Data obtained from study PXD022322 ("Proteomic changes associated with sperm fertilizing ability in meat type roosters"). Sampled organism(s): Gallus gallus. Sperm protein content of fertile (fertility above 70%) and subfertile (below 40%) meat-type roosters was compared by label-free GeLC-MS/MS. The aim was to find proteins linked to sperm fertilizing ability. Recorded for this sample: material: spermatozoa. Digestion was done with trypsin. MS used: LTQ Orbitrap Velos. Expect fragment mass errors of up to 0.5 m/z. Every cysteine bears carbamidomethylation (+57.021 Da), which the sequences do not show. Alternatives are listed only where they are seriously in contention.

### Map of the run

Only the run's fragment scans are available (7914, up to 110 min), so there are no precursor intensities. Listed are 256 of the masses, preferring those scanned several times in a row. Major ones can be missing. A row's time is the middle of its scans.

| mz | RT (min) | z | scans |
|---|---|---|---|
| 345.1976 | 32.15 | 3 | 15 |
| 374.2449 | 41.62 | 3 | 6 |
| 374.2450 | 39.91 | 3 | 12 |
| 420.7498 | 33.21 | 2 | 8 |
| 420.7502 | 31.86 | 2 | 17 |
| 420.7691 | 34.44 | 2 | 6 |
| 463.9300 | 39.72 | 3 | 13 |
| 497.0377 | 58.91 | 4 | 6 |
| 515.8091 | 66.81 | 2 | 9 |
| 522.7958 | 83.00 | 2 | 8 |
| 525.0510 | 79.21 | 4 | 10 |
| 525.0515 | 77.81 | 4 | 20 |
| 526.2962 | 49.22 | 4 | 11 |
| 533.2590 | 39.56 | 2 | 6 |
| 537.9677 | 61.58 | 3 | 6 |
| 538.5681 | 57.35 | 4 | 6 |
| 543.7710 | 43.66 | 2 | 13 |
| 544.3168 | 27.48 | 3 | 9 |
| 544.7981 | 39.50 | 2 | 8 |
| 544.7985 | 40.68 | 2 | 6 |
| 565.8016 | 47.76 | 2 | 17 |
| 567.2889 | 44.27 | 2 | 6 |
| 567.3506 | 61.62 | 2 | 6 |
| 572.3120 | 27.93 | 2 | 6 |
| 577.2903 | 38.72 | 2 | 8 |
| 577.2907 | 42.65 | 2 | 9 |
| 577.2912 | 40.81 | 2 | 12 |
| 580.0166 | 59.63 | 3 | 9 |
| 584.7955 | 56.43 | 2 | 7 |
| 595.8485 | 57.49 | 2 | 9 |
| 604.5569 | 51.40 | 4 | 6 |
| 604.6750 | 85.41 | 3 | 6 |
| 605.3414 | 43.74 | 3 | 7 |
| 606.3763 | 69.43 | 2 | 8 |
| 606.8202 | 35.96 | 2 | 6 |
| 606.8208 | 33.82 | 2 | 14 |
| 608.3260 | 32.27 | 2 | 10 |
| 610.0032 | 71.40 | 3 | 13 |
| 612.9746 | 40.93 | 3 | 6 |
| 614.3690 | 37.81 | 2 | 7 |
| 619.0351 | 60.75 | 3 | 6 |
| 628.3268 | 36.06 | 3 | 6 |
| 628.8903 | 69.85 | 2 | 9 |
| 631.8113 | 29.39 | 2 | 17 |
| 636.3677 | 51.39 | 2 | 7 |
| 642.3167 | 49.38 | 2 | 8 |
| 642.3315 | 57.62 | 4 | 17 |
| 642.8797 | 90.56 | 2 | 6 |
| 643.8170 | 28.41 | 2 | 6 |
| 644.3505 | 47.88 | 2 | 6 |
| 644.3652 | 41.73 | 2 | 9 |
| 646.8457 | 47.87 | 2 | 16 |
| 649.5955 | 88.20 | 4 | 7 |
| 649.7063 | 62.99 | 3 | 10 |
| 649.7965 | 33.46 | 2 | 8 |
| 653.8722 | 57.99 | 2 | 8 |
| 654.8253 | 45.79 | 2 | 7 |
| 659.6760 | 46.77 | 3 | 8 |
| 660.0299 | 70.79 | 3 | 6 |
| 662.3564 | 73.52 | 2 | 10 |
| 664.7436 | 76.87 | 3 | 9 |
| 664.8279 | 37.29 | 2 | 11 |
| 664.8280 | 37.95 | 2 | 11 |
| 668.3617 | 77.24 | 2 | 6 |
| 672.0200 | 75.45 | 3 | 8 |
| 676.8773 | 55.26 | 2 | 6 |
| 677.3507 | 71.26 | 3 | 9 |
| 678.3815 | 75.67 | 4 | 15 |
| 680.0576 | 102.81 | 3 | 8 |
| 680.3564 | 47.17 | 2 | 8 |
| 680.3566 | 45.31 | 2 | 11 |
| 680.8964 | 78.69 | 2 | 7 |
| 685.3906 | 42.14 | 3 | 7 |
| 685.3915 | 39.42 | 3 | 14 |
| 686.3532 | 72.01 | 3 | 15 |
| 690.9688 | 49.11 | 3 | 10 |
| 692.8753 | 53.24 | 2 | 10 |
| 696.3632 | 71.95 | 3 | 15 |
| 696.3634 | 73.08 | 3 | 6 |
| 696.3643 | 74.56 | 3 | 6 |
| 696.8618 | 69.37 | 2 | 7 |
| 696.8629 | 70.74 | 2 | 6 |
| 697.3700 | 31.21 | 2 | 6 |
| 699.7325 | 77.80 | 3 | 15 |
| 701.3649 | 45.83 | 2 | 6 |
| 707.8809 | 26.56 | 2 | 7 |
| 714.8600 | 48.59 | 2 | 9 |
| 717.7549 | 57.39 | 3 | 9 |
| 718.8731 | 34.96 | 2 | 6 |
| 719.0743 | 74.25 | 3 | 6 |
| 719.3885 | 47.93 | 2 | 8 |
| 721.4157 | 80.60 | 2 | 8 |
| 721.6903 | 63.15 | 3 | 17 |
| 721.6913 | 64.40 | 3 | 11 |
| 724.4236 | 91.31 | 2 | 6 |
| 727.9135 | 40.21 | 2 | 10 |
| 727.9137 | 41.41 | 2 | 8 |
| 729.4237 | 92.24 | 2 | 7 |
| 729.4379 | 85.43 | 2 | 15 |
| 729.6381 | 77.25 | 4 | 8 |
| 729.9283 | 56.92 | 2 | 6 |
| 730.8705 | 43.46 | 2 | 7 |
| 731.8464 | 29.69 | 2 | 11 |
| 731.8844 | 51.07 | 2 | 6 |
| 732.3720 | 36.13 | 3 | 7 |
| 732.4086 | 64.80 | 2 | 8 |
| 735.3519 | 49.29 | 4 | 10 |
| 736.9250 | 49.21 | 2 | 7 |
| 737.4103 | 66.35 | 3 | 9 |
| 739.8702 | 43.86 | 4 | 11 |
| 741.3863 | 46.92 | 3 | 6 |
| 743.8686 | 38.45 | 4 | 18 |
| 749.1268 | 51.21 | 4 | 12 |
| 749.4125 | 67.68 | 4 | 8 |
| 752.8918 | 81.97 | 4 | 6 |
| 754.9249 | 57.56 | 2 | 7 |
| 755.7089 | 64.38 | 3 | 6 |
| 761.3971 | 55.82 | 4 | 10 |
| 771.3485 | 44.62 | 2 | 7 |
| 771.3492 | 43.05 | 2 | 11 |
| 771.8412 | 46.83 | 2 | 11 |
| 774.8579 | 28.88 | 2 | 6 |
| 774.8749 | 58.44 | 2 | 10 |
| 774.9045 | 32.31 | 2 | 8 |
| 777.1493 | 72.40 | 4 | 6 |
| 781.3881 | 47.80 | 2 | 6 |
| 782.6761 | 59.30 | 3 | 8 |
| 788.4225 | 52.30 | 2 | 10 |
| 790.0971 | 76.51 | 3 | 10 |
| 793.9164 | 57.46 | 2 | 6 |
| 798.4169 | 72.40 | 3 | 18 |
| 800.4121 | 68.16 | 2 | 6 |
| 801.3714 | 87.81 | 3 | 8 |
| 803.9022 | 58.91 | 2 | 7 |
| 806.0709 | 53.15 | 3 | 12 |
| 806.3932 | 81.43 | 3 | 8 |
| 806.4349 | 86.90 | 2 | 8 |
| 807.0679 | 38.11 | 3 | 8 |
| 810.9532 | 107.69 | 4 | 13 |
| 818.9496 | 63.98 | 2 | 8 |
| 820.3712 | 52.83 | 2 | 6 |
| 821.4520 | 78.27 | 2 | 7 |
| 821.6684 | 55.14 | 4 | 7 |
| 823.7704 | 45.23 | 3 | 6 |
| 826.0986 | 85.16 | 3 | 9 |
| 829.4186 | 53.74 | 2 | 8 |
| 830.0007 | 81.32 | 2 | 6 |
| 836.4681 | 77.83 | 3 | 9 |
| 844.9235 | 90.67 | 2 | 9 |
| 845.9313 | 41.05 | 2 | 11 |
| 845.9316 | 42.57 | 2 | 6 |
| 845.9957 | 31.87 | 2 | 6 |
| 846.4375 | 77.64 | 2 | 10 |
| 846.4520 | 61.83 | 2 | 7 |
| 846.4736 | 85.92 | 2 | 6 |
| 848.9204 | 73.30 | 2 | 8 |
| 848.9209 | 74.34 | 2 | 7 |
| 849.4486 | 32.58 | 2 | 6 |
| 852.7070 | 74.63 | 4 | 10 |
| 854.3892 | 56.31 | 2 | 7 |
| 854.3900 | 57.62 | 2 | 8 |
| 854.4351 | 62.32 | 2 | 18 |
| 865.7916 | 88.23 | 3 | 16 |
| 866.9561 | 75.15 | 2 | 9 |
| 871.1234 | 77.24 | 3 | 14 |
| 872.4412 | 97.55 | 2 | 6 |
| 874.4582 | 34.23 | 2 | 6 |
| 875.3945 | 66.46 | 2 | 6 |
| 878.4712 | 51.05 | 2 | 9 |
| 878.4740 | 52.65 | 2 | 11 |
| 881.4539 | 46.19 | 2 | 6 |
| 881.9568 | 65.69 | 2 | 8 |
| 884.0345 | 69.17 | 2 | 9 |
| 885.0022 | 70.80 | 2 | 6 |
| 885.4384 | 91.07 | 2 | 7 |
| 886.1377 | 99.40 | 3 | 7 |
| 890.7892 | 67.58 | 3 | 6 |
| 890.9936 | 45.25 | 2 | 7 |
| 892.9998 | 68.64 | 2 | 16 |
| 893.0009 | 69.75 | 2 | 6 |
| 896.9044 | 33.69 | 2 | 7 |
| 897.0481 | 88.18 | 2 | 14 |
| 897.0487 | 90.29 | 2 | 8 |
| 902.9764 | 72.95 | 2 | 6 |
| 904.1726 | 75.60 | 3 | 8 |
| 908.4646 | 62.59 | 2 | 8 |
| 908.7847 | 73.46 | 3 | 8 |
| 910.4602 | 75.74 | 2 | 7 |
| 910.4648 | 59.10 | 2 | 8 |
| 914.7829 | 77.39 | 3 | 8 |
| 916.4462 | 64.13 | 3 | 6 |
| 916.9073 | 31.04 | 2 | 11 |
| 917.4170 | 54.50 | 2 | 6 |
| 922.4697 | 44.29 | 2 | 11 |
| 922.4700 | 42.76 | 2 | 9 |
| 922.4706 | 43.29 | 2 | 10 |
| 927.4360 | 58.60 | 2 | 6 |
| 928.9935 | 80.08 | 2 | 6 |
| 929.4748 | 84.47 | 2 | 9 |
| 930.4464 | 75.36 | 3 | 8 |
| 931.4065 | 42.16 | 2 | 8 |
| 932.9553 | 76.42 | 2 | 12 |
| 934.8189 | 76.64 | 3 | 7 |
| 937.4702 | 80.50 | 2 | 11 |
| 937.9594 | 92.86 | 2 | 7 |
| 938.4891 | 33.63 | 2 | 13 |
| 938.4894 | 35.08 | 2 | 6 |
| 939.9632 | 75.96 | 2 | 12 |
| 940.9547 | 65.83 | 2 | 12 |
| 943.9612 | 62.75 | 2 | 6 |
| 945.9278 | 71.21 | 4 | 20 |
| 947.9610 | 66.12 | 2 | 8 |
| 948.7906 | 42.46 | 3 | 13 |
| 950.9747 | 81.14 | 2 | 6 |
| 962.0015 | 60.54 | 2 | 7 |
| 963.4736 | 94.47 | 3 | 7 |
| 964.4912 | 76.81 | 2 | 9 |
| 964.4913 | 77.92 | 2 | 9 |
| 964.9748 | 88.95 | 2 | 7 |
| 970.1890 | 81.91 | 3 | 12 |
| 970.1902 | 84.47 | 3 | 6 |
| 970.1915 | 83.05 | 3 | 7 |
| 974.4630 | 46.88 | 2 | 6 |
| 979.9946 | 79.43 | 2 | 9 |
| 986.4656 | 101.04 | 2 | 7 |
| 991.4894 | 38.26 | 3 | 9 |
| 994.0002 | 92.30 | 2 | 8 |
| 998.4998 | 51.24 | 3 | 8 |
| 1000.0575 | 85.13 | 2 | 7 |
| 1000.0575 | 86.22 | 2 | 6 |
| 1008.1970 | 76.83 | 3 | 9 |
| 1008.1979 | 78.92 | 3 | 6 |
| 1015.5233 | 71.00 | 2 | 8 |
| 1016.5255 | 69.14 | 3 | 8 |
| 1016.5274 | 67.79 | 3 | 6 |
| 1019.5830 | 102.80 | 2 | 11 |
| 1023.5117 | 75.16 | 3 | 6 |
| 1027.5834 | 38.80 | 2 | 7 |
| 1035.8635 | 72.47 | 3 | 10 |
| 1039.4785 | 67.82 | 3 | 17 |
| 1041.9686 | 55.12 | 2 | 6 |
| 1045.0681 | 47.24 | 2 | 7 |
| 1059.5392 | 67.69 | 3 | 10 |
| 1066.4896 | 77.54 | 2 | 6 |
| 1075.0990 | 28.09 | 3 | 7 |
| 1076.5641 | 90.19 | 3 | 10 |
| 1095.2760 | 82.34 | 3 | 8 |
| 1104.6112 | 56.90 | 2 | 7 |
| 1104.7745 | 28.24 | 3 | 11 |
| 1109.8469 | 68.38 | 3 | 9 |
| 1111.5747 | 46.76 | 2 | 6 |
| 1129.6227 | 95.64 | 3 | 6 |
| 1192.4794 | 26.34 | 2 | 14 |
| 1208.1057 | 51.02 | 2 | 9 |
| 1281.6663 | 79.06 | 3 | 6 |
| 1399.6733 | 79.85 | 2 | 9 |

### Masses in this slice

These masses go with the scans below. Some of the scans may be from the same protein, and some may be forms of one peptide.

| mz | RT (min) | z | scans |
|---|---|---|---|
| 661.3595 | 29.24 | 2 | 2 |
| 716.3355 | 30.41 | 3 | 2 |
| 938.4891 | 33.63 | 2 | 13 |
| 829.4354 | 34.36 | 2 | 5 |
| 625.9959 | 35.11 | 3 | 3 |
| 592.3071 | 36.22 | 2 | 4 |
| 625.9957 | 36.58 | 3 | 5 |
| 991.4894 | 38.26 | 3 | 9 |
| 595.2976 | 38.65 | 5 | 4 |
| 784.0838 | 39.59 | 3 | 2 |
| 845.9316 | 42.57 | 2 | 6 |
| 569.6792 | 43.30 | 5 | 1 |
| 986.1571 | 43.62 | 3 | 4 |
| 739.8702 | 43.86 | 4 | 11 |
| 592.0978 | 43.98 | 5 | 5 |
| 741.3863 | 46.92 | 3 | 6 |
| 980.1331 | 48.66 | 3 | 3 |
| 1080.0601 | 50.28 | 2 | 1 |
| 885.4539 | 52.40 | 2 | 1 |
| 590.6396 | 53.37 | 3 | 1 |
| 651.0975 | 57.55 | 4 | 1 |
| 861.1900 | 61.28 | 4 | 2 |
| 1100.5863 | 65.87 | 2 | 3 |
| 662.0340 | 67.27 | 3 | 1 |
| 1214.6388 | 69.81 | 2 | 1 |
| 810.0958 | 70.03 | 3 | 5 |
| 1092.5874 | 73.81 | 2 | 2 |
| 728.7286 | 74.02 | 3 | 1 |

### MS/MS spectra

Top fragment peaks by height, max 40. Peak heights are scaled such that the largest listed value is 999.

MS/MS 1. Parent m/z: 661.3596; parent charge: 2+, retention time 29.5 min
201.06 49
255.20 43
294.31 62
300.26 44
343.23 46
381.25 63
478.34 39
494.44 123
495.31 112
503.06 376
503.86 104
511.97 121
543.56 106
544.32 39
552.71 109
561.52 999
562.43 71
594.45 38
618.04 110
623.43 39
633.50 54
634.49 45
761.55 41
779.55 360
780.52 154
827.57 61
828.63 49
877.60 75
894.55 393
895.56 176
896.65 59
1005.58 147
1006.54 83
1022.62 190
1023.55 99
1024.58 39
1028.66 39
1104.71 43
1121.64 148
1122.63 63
Assigned peaks:
b2	201.06
y2	294.31
b3	300.26
y3	381.25
y4-NH3	478.34
y4	495.31
y9-H2O++	503.06
y9++	511.97
y10++	561.52
y5	594.45
y11++	618.04
y6-H2O	633.50
y7-H2O	761.55
y7	779.55
y7 isotope	780.52
b8	827.57
y8-NH3	877.60
y8	894.55
y8 isotope	895.56
y9-NH3	1005.58
y9-NH3 isotope	1006.54
y9	1022.62
y9 isotope	1023.55
b10	1028.66
y10-NH3	1104.71
y10	1121.64
y10 isotope	1122.63
Ranked matches:
  SLVQDKGVNSFK	secure

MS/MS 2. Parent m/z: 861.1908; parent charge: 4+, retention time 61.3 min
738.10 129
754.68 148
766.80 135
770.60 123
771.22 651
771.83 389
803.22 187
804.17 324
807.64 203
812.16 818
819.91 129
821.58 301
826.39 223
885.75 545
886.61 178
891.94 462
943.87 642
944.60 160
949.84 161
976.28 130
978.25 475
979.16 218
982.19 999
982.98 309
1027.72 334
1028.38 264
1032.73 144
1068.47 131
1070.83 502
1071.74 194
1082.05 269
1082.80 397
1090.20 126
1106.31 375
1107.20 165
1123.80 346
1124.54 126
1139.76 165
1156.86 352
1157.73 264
Assigned peaks:
y12++	754.68
y6	826.39
y25+++	943.87
y15++	949.84
y16++	978.25
y26+++	982.19
y27+++	1027.72
y18++	1070.83
y28+++	1082.05
y19++	1106.31
y20++	1156.86
Ranked matches:
  VVYHDGVFNVTAGQGKYVSRPPFPPYVYER	secure

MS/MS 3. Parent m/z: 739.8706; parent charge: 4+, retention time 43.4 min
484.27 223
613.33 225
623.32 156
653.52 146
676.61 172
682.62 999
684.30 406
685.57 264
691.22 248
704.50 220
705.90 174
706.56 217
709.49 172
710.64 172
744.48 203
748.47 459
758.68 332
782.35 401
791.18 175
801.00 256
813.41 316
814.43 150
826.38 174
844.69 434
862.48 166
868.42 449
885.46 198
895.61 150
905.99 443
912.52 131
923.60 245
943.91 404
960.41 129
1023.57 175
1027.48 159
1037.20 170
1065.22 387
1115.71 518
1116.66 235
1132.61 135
Assigned peaks:
y4	484.27
y5	613.33
b13++	653.52
b20+++	682.62
y6	684.30
b7-H2O	709.49
y20+++	710.64
b22+++	758.68
y14++	791.18
y23+++	801.00
y7	813.41
y7 isotope	814.43
y15++	826.38
y24+++	844.69
b9	885.46
y26+++	905.99
y8	912.52
y17++	923.60
y27+++	943.91
y9	1027.48
y20++	1065.22
y21++	1115.71
Ranked matches:
  KLLAMGITGPEGHALSHSEDVEAEATHR	secure

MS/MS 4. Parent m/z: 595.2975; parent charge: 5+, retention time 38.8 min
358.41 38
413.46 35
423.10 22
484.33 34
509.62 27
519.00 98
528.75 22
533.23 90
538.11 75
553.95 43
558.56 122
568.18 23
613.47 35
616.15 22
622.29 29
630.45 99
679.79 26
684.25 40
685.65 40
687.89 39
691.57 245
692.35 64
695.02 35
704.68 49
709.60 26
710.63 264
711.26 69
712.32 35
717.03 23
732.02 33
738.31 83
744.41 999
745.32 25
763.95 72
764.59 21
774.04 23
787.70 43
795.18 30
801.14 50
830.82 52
Assigned peaks:
y3	413.46
y4	484.33
b6	630.45
y20+++	710.63
y21-H2O+++	738.31
y21+++ or b15-H2O++	744.41
Ranked matches:
  KLLAM[+15.9949]GITGPEGHALSHSEDVEAEATHR	probable

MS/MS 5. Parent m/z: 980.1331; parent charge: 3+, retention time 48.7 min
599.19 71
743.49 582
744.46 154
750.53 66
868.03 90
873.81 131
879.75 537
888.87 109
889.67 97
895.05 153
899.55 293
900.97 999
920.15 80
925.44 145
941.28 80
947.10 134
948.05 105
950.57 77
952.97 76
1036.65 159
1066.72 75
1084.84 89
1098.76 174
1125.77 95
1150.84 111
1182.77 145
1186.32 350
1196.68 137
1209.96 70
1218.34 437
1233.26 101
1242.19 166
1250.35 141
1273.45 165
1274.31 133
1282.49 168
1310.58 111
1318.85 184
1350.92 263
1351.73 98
Assigned peaks:
y11++	599.19
y7	743.49
y7 isotope	744.46
y14++	750.53
y16++	888.87
y9	899.55
y24+++	900.97
b8	950.57
y10	1036.65
b19++	1098.76
y20++	1125.77
y21++	1182.77
y11	1196.68
y22++	1218.34
y23++ or b23++	1282.49
b11	1310.58
y24++	1350.92
Ranked matches:
  THHQANNFNVFEGM[+15.9949]VCHGVPVATISR	secure

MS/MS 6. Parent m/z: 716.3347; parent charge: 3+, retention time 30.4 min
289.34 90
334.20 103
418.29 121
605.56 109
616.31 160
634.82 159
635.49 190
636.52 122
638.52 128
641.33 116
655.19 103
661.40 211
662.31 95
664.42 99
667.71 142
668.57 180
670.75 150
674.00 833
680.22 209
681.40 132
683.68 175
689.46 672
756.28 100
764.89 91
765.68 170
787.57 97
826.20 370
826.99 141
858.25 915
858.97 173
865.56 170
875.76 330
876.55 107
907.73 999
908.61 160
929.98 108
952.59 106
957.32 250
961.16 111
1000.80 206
Assigned peaks:
y2	289.34
b3	334.20
y3	418.29
y15+++	605.56
y16+++	638.52
b12++	670.75
y5	680.22
y13++	764.89
y14++	858.25
b15++ or y7	865.56
y15++	907.73
b16++	929.98
y8	952.59
y16++	957.32
y17++	1000.80
Ranked matches:
  M[+15.9949]SVVWEKGVYSGKM[+15.9949]DENR	secure

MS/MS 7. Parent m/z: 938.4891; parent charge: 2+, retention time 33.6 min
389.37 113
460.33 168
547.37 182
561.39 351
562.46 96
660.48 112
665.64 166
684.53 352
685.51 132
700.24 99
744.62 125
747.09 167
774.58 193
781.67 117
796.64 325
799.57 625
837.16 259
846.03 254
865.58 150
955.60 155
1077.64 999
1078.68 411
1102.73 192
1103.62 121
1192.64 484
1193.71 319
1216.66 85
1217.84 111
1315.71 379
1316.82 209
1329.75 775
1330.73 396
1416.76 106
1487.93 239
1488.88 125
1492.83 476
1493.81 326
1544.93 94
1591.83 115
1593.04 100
Assigned peaks:
y4	389.37
y5	460.33
b5	547.37
y6	561.39
y6 isotope	562.46
y7	660.48
y13++	665.64
b6	684.53
b6 isotope	685.51
b14++	744.62
y14++	747.09
y8	774.58
b7-H2O	781.67
y15++	796.64
b7	799.57
b16++ or y16-H2O++	837.16
y16++	846.03
b17++	865.58
b9	955.60
y11	1077.64
y11 isotope	1078.68
b10	1102.73
b10 isotope	1103.62
y12	1192.64
y12 isotope	1193.71
b11	1216.66
b12	1315.71
b12 isotope	1316.82
y13	1329.75
y13 isotope	1330.73
b13	1416.76
b14	1487.93
b14 isotope	1488.88
y14	1492.83
y14 isotope	1493.81
b15	1544.93
y15	1591.83
Ranked matches:
  GKVVYHDGVFNVTAGQGK	secure

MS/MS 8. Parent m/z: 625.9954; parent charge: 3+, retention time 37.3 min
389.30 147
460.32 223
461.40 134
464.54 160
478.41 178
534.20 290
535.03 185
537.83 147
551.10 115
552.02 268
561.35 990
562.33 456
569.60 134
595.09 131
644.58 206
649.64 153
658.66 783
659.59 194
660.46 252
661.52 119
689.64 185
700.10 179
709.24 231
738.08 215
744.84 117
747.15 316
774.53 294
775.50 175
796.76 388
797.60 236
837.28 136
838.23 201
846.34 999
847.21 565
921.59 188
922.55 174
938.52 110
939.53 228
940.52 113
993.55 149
The same neutral mass as scan 7, at another charge, but 4 min later. The peaks in common include scan 7's y4, y5, y6, y7, y8, y14++, y15++ and y16++.
Assigned peaks:
y4	389.30
y5	460.32
b9++	478.41
b10++	552.02
y6	561.35
y6 isotope	562.33
b12++	658.66
y7	660.46
y7 isotope	661.52
b13-H2O++	700.10
b13++	709.24
y14++	747.15
y8	774.53
y8 isotope	775.50
y15++	796.76
b16++ or y16-H2O++	837.28
y16++	846.34
y9	921.59
Ranked matches:
  GKVVYHDGVFNVTAGQGK	secure

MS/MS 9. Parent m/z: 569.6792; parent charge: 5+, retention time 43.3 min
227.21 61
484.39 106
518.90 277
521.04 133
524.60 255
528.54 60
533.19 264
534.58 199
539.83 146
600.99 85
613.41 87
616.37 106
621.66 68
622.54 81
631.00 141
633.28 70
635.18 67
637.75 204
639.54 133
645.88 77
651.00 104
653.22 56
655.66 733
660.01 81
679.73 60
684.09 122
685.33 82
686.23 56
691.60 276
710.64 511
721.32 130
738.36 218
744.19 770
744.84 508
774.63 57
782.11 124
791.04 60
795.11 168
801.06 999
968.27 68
Against scan 3, this peptide measures about 112.09 Da lighter. The peaks in common include that scan's y4, y5, y14++, y20+++ and y23+++. Moved by the same mass, divided by the ion's charge: scan 3's b22+++ to 721.32 (b21+++ here).
Assigned peaks:
b2	227.21
y4	484.39
y5	613.41
y17+++	616.37
y11++	622.54
b13++	633.28
y20+++	710.64
b21+++	721.32
y21+++	744.19
b22+++	744.84
y14++	791.04
y23+++	801.06
Ranked matches:
  LLAM[+15.9949]GITGPEGHALSHSEDVEAEATHR	probable

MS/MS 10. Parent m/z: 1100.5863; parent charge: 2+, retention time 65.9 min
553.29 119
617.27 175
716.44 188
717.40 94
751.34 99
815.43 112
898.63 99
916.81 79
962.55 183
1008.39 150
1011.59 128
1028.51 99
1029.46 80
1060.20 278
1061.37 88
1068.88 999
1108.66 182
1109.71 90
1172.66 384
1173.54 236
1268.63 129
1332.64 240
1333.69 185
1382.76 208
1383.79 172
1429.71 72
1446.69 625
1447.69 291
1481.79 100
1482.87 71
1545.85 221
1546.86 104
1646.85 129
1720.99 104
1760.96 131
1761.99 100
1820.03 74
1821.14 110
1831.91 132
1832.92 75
Assigned peaks:
y5	617.27
y6	716.44
y6 isotope	717.40
y7	815.43
y16++	916.81
y8	962.55
y18++	1008.39
b10-NH3	1011.59
b10	1028.51
b10 isotope	1029.46
y10	1172.66
y10 isotope	1173.54
y11	1332.64
y11 isotope	1333.69
y12-NH3	1429.71
y12	1446.69
y12 isotope	1447.69
y13	1545.85
y13 isotope	1546.86
y14	1646.85
b16	1720.99
y15	1760.96
y15 isotope	1761.99
b17	1820.03
y16	1831.91
y16 isotope	1832.92
Ranked matches:
  AIAIANTVNCPLFVVHVM[+15.9949]SK	secure

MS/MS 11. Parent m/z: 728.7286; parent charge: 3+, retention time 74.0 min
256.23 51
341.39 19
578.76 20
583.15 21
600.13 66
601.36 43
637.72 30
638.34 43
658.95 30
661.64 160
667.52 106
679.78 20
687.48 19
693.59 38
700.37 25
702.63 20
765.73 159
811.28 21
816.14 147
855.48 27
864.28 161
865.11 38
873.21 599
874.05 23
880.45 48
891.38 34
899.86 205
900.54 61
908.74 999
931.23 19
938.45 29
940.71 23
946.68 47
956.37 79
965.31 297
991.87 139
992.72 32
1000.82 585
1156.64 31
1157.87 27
Compared with scan 10, the neutral mass is about 15.99 Da lighter. Moved by the same mass, divided by the ion's charge: scan 10's y6 to 700.37, y8 to 946.68, y10 to 1156.64, y16++ to 908.74, y18++ to 1000.82.
Assigned peaks:
b3	256.23
y11++	658.95
y18-H2O+++	661.64
y18+++	667.52
b13++	693.59
y6	700.37
y13++	765.73
y14++	816.14
y15-H2O++	864.28
y15++	873.21
y16-H2O++ or y16-NH3++	899.86
y16++	908.74
y8	946.68
y17++	965.31
y18-H2O++ or y18-NH3++	991.87
y18++	1000.82
y10	1156.64
Ranked matches:
  AIAIANTVNCPLFVVHVMSK	secure

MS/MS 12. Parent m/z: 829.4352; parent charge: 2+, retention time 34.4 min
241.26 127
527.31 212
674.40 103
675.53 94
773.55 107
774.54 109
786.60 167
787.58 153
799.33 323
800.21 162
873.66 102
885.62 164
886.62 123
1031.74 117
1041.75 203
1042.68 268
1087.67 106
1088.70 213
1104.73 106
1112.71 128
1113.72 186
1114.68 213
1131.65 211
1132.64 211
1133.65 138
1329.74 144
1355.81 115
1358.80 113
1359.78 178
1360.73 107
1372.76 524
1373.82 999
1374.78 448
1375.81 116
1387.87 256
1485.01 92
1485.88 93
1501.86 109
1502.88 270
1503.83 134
Assigned peaks:
y5	527.31
b6	674.40
b7	773.55
y8	786.60
y9	885.62
y11	1041.75
y12	1112.71
b11-H2O	1113.72
b11-NH3	1114.68
b11	1131.65
y14-NH3	1355.81
a14	1358.80
y14	1372.76
y15	1501.86
Ranked matches:
  REPYAGVVSATPSAPR	secure

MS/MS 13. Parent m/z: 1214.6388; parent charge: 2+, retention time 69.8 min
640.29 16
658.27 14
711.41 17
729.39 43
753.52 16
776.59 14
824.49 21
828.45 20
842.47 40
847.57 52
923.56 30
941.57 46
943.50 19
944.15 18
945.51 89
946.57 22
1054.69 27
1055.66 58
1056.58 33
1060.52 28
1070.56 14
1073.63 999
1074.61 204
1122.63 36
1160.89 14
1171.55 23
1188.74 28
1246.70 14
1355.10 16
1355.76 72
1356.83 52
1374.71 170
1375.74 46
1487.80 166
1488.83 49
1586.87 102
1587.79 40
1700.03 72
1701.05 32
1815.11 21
Assigned peaks:
b8-H2O	711.41
b8	729.39
y7	776.59
b9-H2O	824.49
b9	842.47
y8	847.57
b10-H2O	923.56
b10	941.57
b11	1054.69
y10-H2O	1055.66
y10	1073.63
y10 isotope	1074.61
y21++	1122.63
y11-NH3	1171.55
y11	1188.74
b13	1355.76
y12	1374.71
y12 isotope	1375.74
y13	1487.80
y13 isotope	1488.83
y14	1586.87
y14 isotope	1587.79
y15	1700.03
y15 isotope	1701.05
y16	1815.11
Ranked matches:
  IAVGSDADIVIWDPEATRTISAK	secure

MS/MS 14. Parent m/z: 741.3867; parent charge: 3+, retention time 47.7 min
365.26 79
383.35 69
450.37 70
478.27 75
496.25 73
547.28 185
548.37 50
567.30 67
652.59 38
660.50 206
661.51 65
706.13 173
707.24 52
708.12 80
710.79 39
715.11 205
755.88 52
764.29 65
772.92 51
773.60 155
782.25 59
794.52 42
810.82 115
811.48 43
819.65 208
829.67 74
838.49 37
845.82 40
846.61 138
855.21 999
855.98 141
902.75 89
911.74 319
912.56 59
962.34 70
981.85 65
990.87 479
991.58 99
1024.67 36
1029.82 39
Assigned peaks:
b4-H2O	383.35
y5	547.28
y5 isotope	548.37
y6	660.50
y6 isotope	661.51
y13++	706.13
y7	773.60
b15++	782.25
b8-H2O	794.52
y15++	819.65
b16++	838.49
y16++	855.21
y8	902.75
y17++	911.74
y18++	962.34
y19++	990.87
Ranked matches:
  ELGTIAQVHAENGELISQNAK	secure

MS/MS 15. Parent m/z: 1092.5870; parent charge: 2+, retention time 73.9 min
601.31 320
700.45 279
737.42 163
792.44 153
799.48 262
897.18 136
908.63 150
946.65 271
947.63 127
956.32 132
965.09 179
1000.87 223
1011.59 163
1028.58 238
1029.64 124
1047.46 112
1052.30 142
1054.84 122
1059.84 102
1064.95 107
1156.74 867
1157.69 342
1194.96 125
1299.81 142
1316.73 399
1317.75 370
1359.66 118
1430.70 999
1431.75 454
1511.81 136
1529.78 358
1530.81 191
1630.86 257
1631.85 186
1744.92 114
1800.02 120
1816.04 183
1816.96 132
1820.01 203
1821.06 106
The same neutral mass as scan 11, in a different charge state and at about the same time. Recurring here: that scan's y6, y8, y10, y16++, y17++ and y18++.
Assigned peaks:
y5	601.31
y6	700.45
b8-NH3	737.42
y7	799.48
y16++	908.63
y8	946.65
y8 isotope	947.63
y17++	965.09
y18++	1000.87
b10-NH3	1011.59
b10	1028.58
b10 isotope	1029.64
y10	1156.74
y10 isotope	1157.69
y11	1316.73
y11 isotope	1317.75
y12	1430.70
y12 isotope	1431.75
y13-H2O	1511.81
y13	1529.78
y13 isotope	1530.81
y14	1630.86
y14 isotope	1631.85
y15	1744.92
y16	1816.04
y16 isotope	1816.96
b17	1820.01
b17 isotope	1821.06
Ranked matches:
  AIAIANTVNCPLFVVHVMSK	secure

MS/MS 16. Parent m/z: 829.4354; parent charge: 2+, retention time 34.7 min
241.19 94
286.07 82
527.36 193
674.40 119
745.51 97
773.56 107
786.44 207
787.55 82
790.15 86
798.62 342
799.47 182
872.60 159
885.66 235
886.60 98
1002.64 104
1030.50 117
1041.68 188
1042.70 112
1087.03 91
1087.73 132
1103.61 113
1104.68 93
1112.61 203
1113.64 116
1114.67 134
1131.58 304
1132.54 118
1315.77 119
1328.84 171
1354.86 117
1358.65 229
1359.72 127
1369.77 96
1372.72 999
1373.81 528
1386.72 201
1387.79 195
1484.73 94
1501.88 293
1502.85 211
Same precursor as scan 12 and at about the same time. Recurring here: scan 12's b11, y5, y8, y9, y11, y12, y14 and y15.
Assigned peaks:
b2	286.07
y5	527.36
b6	674.40
a7	745.51
b7	773.56
y8	786.44
y8 isotope	787.55
b8	872.60
y9	885.66
y9 isotope	886.60
a10	1002.64
b10	1030.50
y11	1041.68
y11 isotope	1042.70
a11	1103.61
y12	1112.61
b11-NH3	1114.67
b11	1131.58
b11 isotope	1132.54
b13	1315.77
y14-H2O	1354.86
b14-NH3	1369.77
y14	1372.72
y14 isotope	1373.81
b14	1386.72
b14 isotope	1387.79
y15-NH3	1484.73
y15	1501.88
y15 isotope	1502.85
Ranked matches:
  REPYAGVVSATPSAPR	secure

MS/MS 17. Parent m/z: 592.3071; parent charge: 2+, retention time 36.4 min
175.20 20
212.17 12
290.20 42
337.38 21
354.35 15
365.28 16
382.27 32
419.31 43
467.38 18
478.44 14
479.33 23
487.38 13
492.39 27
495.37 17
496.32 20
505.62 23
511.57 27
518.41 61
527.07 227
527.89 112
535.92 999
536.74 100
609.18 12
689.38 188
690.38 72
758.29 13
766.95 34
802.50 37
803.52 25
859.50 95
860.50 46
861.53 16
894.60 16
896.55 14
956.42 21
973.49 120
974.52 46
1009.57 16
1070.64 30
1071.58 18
Assigned peaks:
y1	175.20
y2	290.20
b4-NH3	365.28
b4	382.27
y3	419.31
b5	495.37
y4	518.41
y10-H2O++	527.07
y10++	535.92
y6	689.38
y6 isotope	690.38
y7	802.50
y8	859.50
y8 isotope	860.50
y9-NH3	956.42
y9	973.49
y9 isotope	974.52
b10	1009.57
y10	1070.64
y10 isotope	1071.58
Ranked matches:
  IPNGLNGVEDR	secure

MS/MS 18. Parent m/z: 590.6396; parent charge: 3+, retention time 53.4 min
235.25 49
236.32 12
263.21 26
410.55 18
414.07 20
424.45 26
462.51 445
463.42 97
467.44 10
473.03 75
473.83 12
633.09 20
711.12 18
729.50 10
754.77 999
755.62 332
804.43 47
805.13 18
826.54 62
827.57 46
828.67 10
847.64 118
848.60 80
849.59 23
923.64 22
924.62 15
Assigned peaks:
a2	235.25
b2	263.21
b7++	424.45
y7++	462.51
b8++	473.03
y5	729.50
y12++	754.77
y6	826.54
b7	847.64
b7 isotope	848.60
y7	923.64
y7 isotope	924.62
Ranked matches:
  YVSRPPFPPYVYER	secure

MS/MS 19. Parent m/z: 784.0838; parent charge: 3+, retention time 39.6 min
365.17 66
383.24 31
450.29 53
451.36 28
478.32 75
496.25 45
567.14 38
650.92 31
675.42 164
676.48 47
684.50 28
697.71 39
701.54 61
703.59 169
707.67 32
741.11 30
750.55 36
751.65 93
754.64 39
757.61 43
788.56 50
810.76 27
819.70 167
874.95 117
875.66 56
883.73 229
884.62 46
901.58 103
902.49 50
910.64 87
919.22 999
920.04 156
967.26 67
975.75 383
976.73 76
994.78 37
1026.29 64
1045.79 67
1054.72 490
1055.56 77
Relative to scan 14, this peptide measures about 128.09 Da heavier. Shifted by that mass, divided by the ion's charge: scan 14's y5 to 675.42 (y6 here), y6 to 788.56 (y7 here), y7 to 901.58 (y8 here), y15++ to 883.73 (y16++ here), y16++ to 919.22 (y17++ here).
Assigned peaks:
b4-H2O	383.24
b5-H2O	496.25
y6	675.42
y6 isotope	676.48
y13++	701.54
y20+++	703.59
y7	788.56
y15++	819.70
y16-NH3++ or y16-H2O++	874.95
y16++	883.73
y8	901.58
y8 isotope	902.49
y17++	919.22
y18++	975.75
y19++	1026.29
y20++	1054.72
Ranked matches:
  ELGTIAQVHAENGELISQNAKK	probable

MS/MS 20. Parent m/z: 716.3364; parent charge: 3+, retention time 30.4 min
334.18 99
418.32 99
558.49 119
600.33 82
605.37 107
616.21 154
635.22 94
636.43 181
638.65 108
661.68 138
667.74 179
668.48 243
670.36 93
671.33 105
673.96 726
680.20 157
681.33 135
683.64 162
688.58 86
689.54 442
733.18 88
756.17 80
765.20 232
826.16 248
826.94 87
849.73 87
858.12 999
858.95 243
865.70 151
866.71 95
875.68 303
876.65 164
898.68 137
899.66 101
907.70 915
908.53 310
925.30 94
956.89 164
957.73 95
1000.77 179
Same precursor as scan 6 and at about the same time. Shared peaks include that scan's b3, b12++, y3, y13++, y14++, y15++, y16+++ and y17++.
Assigned peaks:
b3	334.18
y3	418.32
y9++	558.49
y11++	636.43
y16+++	638.65
b12-H2O++ or y17-H2O+++	661.68
y17+++	667.74
b12++	670.36
y13++	765.20
y14++	858.12
y7 or b15++	865.70
y15++	907.70
y17++	1000.77
Ranked matches:
  M[+15.9949]SVVWEKGVYSGKM[+15.9949]DENR	secure

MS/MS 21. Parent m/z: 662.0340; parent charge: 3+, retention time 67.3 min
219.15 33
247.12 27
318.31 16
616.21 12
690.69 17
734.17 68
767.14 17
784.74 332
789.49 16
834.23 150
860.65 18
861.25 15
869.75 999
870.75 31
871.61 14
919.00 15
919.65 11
Assigned peaks:
a2	219.15
b2	247.12
y13++	734.17
y14++	784.74
y15++	834.23
y16++	869.75
Ranked matches:
  FVAVTSTNAAKIFNLYPK	secure

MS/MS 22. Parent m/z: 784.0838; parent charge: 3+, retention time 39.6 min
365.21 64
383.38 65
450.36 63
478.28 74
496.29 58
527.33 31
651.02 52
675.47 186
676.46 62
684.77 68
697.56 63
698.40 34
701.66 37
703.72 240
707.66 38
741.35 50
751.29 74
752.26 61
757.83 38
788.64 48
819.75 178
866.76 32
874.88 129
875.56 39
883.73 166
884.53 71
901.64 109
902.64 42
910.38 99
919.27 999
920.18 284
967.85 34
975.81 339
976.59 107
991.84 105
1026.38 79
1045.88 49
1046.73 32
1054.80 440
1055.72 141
Same precursor as scan 19 and at about the same time. The peaks in common include scan 19's y8, y13++, y15++, y16++, y17++, y18++, y20++ and y20+++.
Assigned peaks:
b5-H2O	496.29
y6	675.47
y6 isotope	676.46
y13++	701.66
y20+++	703.72
y7	788.64
y15++	819.75
y16-H2O++ or y16-NH3++	874.88
y16++	883.73
y8	901.64
y8 isotope	902.64
y17-H2O++ or y17-NH3++	910.38
y17++	919.27
y18++	975.81
y20++	1054.80
Ranked matches:
  ELGTIAQVHAENGELISQNAKK	probable

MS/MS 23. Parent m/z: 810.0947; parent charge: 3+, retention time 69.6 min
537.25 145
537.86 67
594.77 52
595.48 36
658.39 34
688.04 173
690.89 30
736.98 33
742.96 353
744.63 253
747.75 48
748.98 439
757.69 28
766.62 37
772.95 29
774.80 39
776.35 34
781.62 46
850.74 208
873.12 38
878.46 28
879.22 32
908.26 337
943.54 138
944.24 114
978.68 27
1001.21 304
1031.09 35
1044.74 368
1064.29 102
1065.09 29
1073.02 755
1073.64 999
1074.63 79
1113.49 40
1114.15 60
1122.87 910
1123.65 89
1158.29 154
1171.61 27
The same neutral mass as scan 13, in a different charge state and at about the same time. Recurring here: scan 13's y7, y10 and y21++.
Assigned peaks:
y10++	537.25
y11++	594.77
y6-NH3	658.39
y12++	688.04
y13++	744.63
y21+++	748.98
y7	776.35
y15++	850.74
y16++	908.26
y17++	943.54
y18++	1001.21
y19++	1044.74
y20-H2O++	1064.29
y20++	1073.02
y10	1073.64
y10 isotope	1074.63
y21++	1122.87
y22++	1158.29
y11-NH3	1171.61
Ranked matches:
  IAVGSDADIVIWDPEATRTISAK	secure

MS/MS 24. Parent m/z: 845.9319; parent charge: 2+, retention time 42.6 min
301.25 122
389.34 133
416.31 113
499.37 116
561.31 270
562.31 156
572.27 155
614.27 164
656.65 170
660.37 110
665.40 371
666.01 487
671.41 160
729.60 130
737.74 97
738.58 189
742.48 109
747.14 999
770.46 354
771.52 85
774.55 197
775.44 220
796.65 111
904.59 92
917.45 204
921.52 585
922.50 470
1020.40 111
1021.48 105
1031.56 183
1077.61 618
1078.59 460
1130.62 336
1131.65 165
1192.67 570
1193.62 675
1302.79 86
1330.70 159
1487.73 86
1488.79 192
Relative to scan 7, this peptide measures about 185.11 Da lighter. The peaks in common include that scan's y6, y7, y8, y11, y12, y13++, y14++ and y15++. Moved by the same mass: that scan's b6 to 499.37 (b4 here), b7 to 614.27 (b5 here), b9 to 770.46 (b7 here), b10 to 917.45 (b8 here), b11 to 1031.56 (b9 here).
Assigned peaks:
y4	389.34
b4	499.37
y6	561.31
b5	614.27
y7	660.37
y13++	665.40
b6	671.41
a7	742.48
y14++	747.14
b7	770.46
b7 isotope	771.52
y8	774.55
y15++	796.65
y9-NH3	904.59
b8	917.45
y9	921.52
b9	1031.56
y11	1077.61
y11 isotope	1078.59
b10	1130.62
b10 isotope	1131.65
y12	1192.67
b12	1302.79
b14	1487.73
Ranked matches:
  VVYHDGVFNVTAGQGK	secure

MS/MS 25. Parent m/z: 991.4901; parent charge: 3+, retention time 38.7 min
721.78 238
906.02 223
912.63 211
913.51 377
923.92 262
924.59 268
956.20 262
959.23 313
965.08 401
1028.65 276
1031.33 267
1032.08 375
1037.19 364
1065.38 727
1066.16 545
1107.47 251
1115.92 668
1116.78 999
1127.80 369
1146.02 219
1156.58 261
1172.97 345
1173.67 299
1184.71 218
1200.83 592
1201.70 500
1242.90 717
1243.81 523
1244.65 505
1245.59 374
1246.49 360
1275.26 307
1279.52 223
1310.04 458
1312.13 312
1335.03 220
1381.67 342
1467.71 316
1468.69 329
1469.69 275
Against scan 3, this peptide measures about 16.00 Da heavier. Recurring here: scan 3's y8, y17++, y20++ and y21++.
Assigned peaks:
y8	912.63
y17++	923.92
b20++	1031.33
y20++	1065.38
y21++	1115.92
b11	1127.80
y10	1156.58
b12	1184.71
y23++	1200.83
y25++	1310.04
y13	1467.71
y13 isotope	1468.69
Ranked matches:
  KLLAM[+15.9949]GITGPEGHALSHSEDVEAEATHR	probable

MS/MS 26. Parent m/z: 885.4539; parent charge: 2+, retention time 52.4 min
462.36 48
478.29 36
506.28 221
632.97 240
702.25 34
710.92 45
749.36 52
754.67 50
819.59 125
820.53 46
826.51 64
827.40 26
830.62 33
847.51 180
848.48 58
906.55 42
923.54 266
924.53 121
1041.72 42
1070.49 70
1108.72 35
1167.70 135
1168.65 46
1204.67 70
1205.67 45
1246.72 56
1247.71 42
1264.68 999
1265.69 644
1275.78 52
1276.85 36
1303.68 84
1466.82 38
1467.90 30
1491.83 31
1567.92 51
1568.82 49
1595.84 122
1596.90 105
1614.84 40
The same neutral mass as scan 18, at another charge. Recurring here: scan 18's b7, y6, y7, y7++ and y12++.
Assigned peaks:
y7++	462.36
a4	478.29
b4	506.28
y10++	632.97
y11++	710.92
y12++	754.67
a7	819.59
y6	826.51
y6 isotope	827.40
b7-NH3	830.62
b7	847.51
b7 isotope	848.48
y7-NH3	906.55
y7	923.54
y7 isotope	924.53
b9	1041.72
y8	1070.49
y9	1167.70
y9 isotope	1168.65
b10	1204.67
b10 isotope	1205.67
y10-H2O	1246.72
y10	1264.68
y10 isotope	1265.69
a11	1275.78
b11	1303.68
b12	1466.82
b12 isotope	1467.90
a13	1567.92
b13	1595.84
b13 isotope	1596.90
Ranked matches:
  YVSRPPFPPYVYER	secure

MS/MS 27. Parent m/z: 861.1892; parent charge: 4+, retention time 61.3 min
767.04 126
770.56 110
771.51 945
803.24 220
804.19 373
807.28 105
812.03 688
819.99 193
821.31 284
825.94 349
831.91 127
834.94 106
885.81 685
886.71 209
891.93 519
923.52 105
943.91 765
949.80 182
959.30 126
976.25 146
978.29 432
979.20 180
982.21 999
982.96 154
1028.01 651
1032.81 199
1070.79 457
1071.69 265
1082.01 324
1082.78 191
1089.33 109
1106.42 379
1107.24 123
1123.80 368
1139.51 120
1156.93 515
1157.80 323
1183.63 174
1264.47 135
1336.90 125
Same precursor as scan 2 and at about the same time. Recurring here: that scan's y15++, y16++, y18++, y19++, y20++, y26+++ and y28+++.
Assigned peaks:
b7	770.56
y20+++	771.51
y7	923.52
y15++	949.80
y16++	978.29
y26+++	982.21
y18++	1070.79
y28+++	1082.01
y19++	1106.42
y20++	1156.93
y10	1264.47
y23++	1336.90
Ranked matches:
  VVYHDGVFNVTAGQGKYVSRPPFPPYVYER	secure

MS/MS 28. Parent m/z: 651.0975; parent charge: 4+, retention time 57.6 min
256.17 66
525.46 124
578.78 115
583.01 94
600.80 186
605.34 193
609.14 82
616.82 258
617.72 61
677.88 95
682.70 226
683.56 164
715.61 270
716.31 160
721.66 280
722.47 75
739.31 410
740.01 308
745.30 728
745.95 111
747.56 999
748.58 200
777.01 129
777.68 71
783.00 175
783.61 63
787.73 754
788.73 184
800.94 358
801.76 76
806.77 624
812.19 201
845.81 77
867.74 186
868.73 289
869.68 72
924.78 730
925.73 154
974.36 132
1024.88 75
Compared with scan 11, the neutral mass is about 417.20 Da heavier. The peaks in common include that scan's b3. Shifted by that mass, divided by the ion's charge: that scan's y11++ to 867.74 (y15++ here), y13++ to 974.36 (y17++ here), y14++ to 1024.88 (y18++ here), y18+++ to 806.77 (y22+++ here).
Assigned peaks:
b3	256.17
y14+++	525.46
y15+++	578.78
y11++	609.14
y16+++	616.82
y12++	682.70
y19+++	721.66
y13++	739.31
y20+++	745.30
y21+++	783.00
b15-H2O++	783.61
y14++	787.73
y22+++	806.77
y15++	867.74
b9	868.73
b9 isotope	869.68
y16++	924.78
y17++	974.36
y18++	1024.88
Ranked matches:
  AIAIANTVNCPLFVVHVM[+15.9949]SKSSAR	secure

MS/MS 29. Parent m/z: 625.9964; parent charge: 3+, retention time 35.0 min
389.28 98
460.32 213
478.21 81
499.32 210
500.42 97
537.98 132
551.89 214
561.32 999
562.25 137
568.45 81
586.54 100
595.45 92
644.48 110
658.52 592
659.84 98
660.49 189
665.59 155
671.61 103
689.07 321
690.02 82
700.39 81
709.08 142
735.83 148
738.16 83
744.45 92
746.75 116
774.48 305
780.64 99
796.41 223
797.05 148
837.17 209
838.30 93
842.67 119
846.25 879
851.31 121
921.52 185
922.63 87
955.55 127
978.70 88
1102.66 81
Same precursor as scan 8, but 2 min earlier. Recurring here: that scan's y4, y5, y6, y7, y8, y9, y15++ and y16++.
Assigned peaks:
y4	389.28
y5	460.32
b9++	478.21
b10++	551.89
y6	561.32
y6 isotope	562.25
b12++	658.52
y7	660.49
y13++	665.59
b13++	709.08
b14++	744.45
y8	774.48
y15++	796.41
b16++ or y16-H2O++	837.17
y16++	846.25
y9	921.52
y9 isotope	922.63
b9	955.55
b10	1102.66
Ranked matches:
  GKVVYHDGVFNVTAGQGK	secure

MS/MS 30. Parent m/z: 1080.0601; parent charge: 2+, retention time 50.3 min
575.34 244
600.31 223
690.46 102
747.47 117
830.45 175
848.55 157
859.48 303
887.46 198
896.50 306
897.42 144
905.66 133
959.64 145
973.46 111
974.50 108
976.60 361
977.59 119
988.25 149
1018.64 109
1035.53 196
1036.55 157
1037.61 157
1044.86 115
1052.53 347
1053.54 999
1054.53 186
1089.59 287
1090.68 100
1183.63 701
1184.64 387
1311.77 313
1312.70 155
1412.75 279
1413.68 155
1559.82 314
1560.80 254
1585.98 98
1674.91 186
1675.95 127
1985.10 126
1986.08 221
Compared with scan 17, the neutral mass is about 975.51 Da heavier. The peaks in common include that scan's y8 and y9. Moved by the same mass: scan 17's b10 to 1985.10 (b19 here).
Assigned peaks:
y5	575.34
b6	600.31
b7	747.47
b8-H2O	830.45
b8	848.55
y8	859.48
y17++ or b9-NH3	959.64
y9	973.46
b9	976.60
b9 isotope	977.59
y18++	988.25
y19++	1044.86
y10-H2O	1052.53
y10-NH3	1053.54
y10-NH3 isotope	1054.53
b10	1089.59
b10 isotope	1090.68
y11	1183.63
y11 isotope	1184.64
y12	1311.77
y12 isotope	1312.70
y13	1412.75
y13 isotope	1413.68
y14	1559.82
y14 isotope	1560.80
y15	1674.91
y15 isotope	1675.95
b19	1985.10
Ranked matches:
  ALGKDDFTKIPNGLNGVEDR	secure

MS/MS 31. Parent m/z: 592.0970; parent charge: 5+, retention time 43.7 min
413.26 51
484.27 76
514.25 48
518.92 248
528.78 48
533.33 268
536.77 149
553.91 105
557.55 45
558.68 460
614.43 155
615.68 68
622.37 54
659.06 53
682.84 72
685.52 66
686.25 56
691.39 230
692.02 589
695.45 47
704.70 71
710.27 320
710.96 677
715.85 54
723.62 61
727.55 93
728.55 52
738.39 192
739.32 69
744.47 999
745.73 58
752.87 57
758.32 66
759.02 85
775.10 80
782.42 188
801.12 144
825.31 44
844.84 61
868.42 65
Compared with scan 4, the neutral mass is about 16.00 Da lighter. The peaks in common include scan 4's y3 and y4. Shifted by that mass: that scan's b6 to 614.43.
Assigned peaks:
y3	413.26
y4	484.27
b5	557.55
b6	614.43
b7	727.55
b7 isotope	728.55
y21+++	744.47
y23+++	801.12
Ranked matches:
  KLLAMGITGPEGHALSHSEDVEAEATHR	secure

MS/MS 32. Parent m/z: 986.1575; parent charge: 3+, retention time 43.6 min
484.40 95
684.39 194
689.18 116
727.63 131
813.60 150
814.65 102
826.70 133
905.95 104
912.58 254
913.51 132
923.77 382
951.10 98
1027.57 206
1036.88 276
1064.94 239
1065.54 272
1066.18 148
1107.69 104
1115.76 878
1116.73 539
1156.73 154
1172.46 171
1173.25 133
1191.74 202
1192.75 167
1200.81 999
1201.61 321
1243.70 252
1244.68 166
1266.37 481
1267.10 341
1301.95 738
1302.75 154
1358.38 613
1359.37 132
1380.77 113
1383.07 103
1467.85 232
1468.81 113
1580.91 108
Same neutral mass as scan 3, in a different charge state and at about the same time. Recurring here: that scan's y7, y8, y9, y15++, y17++, y20++, y21++ and y26+++.
Assigned peaks:
y4	484.40
y6	684.39
b14++	689.18
b7	727.63
y7	813.60
y7 isotope	814.65
y15++	826.70
y26+++	905.95
y8	912.58
y8 isotope	913.51
y17++	923.77
y9	1027.57
y19++	1036.88
y20++	1064.94
y21++	1115.76
y10	1156.73
y22++	1172.46
y23-H2O++	1191.74
y23++	1200.81
y11	1243.70
y11 isotope	1244.68
y24++	1266.37
y25++	1301.95
y26++	1358.38
y12	1380.77
b27-H2O++	1383.07
y13	1467.85
y13 isotope	1468.81
y14	1580.91
Ranked matches:
  KLLAMGITGPEGHALSHSEDVEAEATHR	secure

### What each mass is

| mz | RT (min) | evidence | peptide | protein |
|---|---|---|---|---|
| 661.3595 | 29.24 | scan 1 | SLVQDKGVNSFK | DPYS |
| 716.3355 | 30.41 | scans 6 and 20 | M[+15.9949]SVVWEKGVYSGKM[+15.9949]DENR | DPYS |
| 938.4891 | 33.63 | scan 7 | GKVVYHDGVFNVTAGQGK | DPYS |
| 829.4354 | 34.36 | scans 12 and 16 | REPYAGVVSATPSAPR | DPYS |
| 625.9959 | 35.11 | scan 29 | GKVVYHDGVFNVTAGQGK | DPYS |
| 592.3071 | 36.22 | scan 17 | IPNGLNGVEDR | DPYS |
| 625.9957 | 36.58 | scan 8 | GKVVYHDGVFNVTAGQGK | DPYS |
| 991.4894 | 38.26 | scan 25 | KLLAM[+15.9949]GITGPEGHALSHSEDVEAEATHR | DPYS |
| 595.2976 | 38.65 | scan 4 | KLLAM[+15.9949]GITGPEGHALSHSEDVEAEATHR | DPYS |
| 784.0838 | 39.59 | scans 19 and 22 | ELGTIAQVHAENGELISQNAKK | DPYS |
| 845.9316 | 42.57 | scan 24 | VVYHDGVFNVTAGQGK | DPYS |
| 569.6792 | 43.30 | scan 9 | LLAM[+15.9949]GITGPEGHALSHSEDVEAEATHR | DPYS |
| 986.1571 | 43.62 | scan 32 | KLLAMGITGPEGHALSHSEDVEAEATHR | DPYS |
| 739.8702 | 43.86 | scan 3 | KLLAMGITGPEGHALSHSEDVEAEATHR | DPYS |
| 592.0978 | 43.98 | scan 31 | KLLAMGITGPEGHALSHSEDVEAEATHR | DPYS |
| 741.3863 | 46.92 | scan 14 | ELGTIAQVHAENGELISQNAK | DPYS |
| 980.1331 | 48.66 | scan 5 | THHQANNFNVFEGM[+15.9949]VCHGVPVATISR | DPYS |
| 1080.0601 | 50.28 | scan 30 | ALGKDDFTKIPNGLNGVEDR | DPYS |
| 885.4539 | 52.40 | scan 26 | YVSRPPFPPYVYER | DPYS |
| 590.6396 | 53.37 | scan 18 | YVSRPPFPPYVYER | DPYS |
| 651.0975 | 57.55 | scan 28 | AIAIANTVNCPLFVVHVM[+15.9949]SKSSAR | DPYS |
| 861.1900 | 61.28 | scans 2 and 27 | VVYHDGVFNVTAGQGKYVSRPPFPPYVYER | DPYS |
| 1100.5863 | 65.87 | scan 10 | AIAIANTVNCPLFVVHVM[+15.9949]SK | DPYS |
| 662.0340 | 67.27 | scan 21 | FVAVTSTNAAKIFNLYPK | DPYS |
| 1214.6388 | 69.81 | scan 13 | IAVGSDADIVIWDPEATRTISAK | DPYS |
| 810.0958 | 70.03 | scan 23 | IAVGSDADIVIWDPEATRTISAK | DPYS |
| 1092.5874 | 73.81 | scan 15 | AIAIANTVNCPLFVVHVMSK | DPYS |
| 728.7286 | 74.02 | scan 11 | AIAIANTVNCPLFVVHVMSK | DPYS |

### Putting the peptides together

- Scans 1, 2, 3, 4, 5, 6, 7, 8, 9, 10, 11, 12, 13, 14, 15, 16, 17, 18, 19, 20, 21, 22, 23, 24, 25, 26, 27, 28, 29, 30, 31 and 32: 18 peptides of Dihydropyrimidinase (DPYS, A0A8V0YK52). These scans cover residues 193-204, 229-301, 381-436, 440-520 and 535-550 of its 550 residues.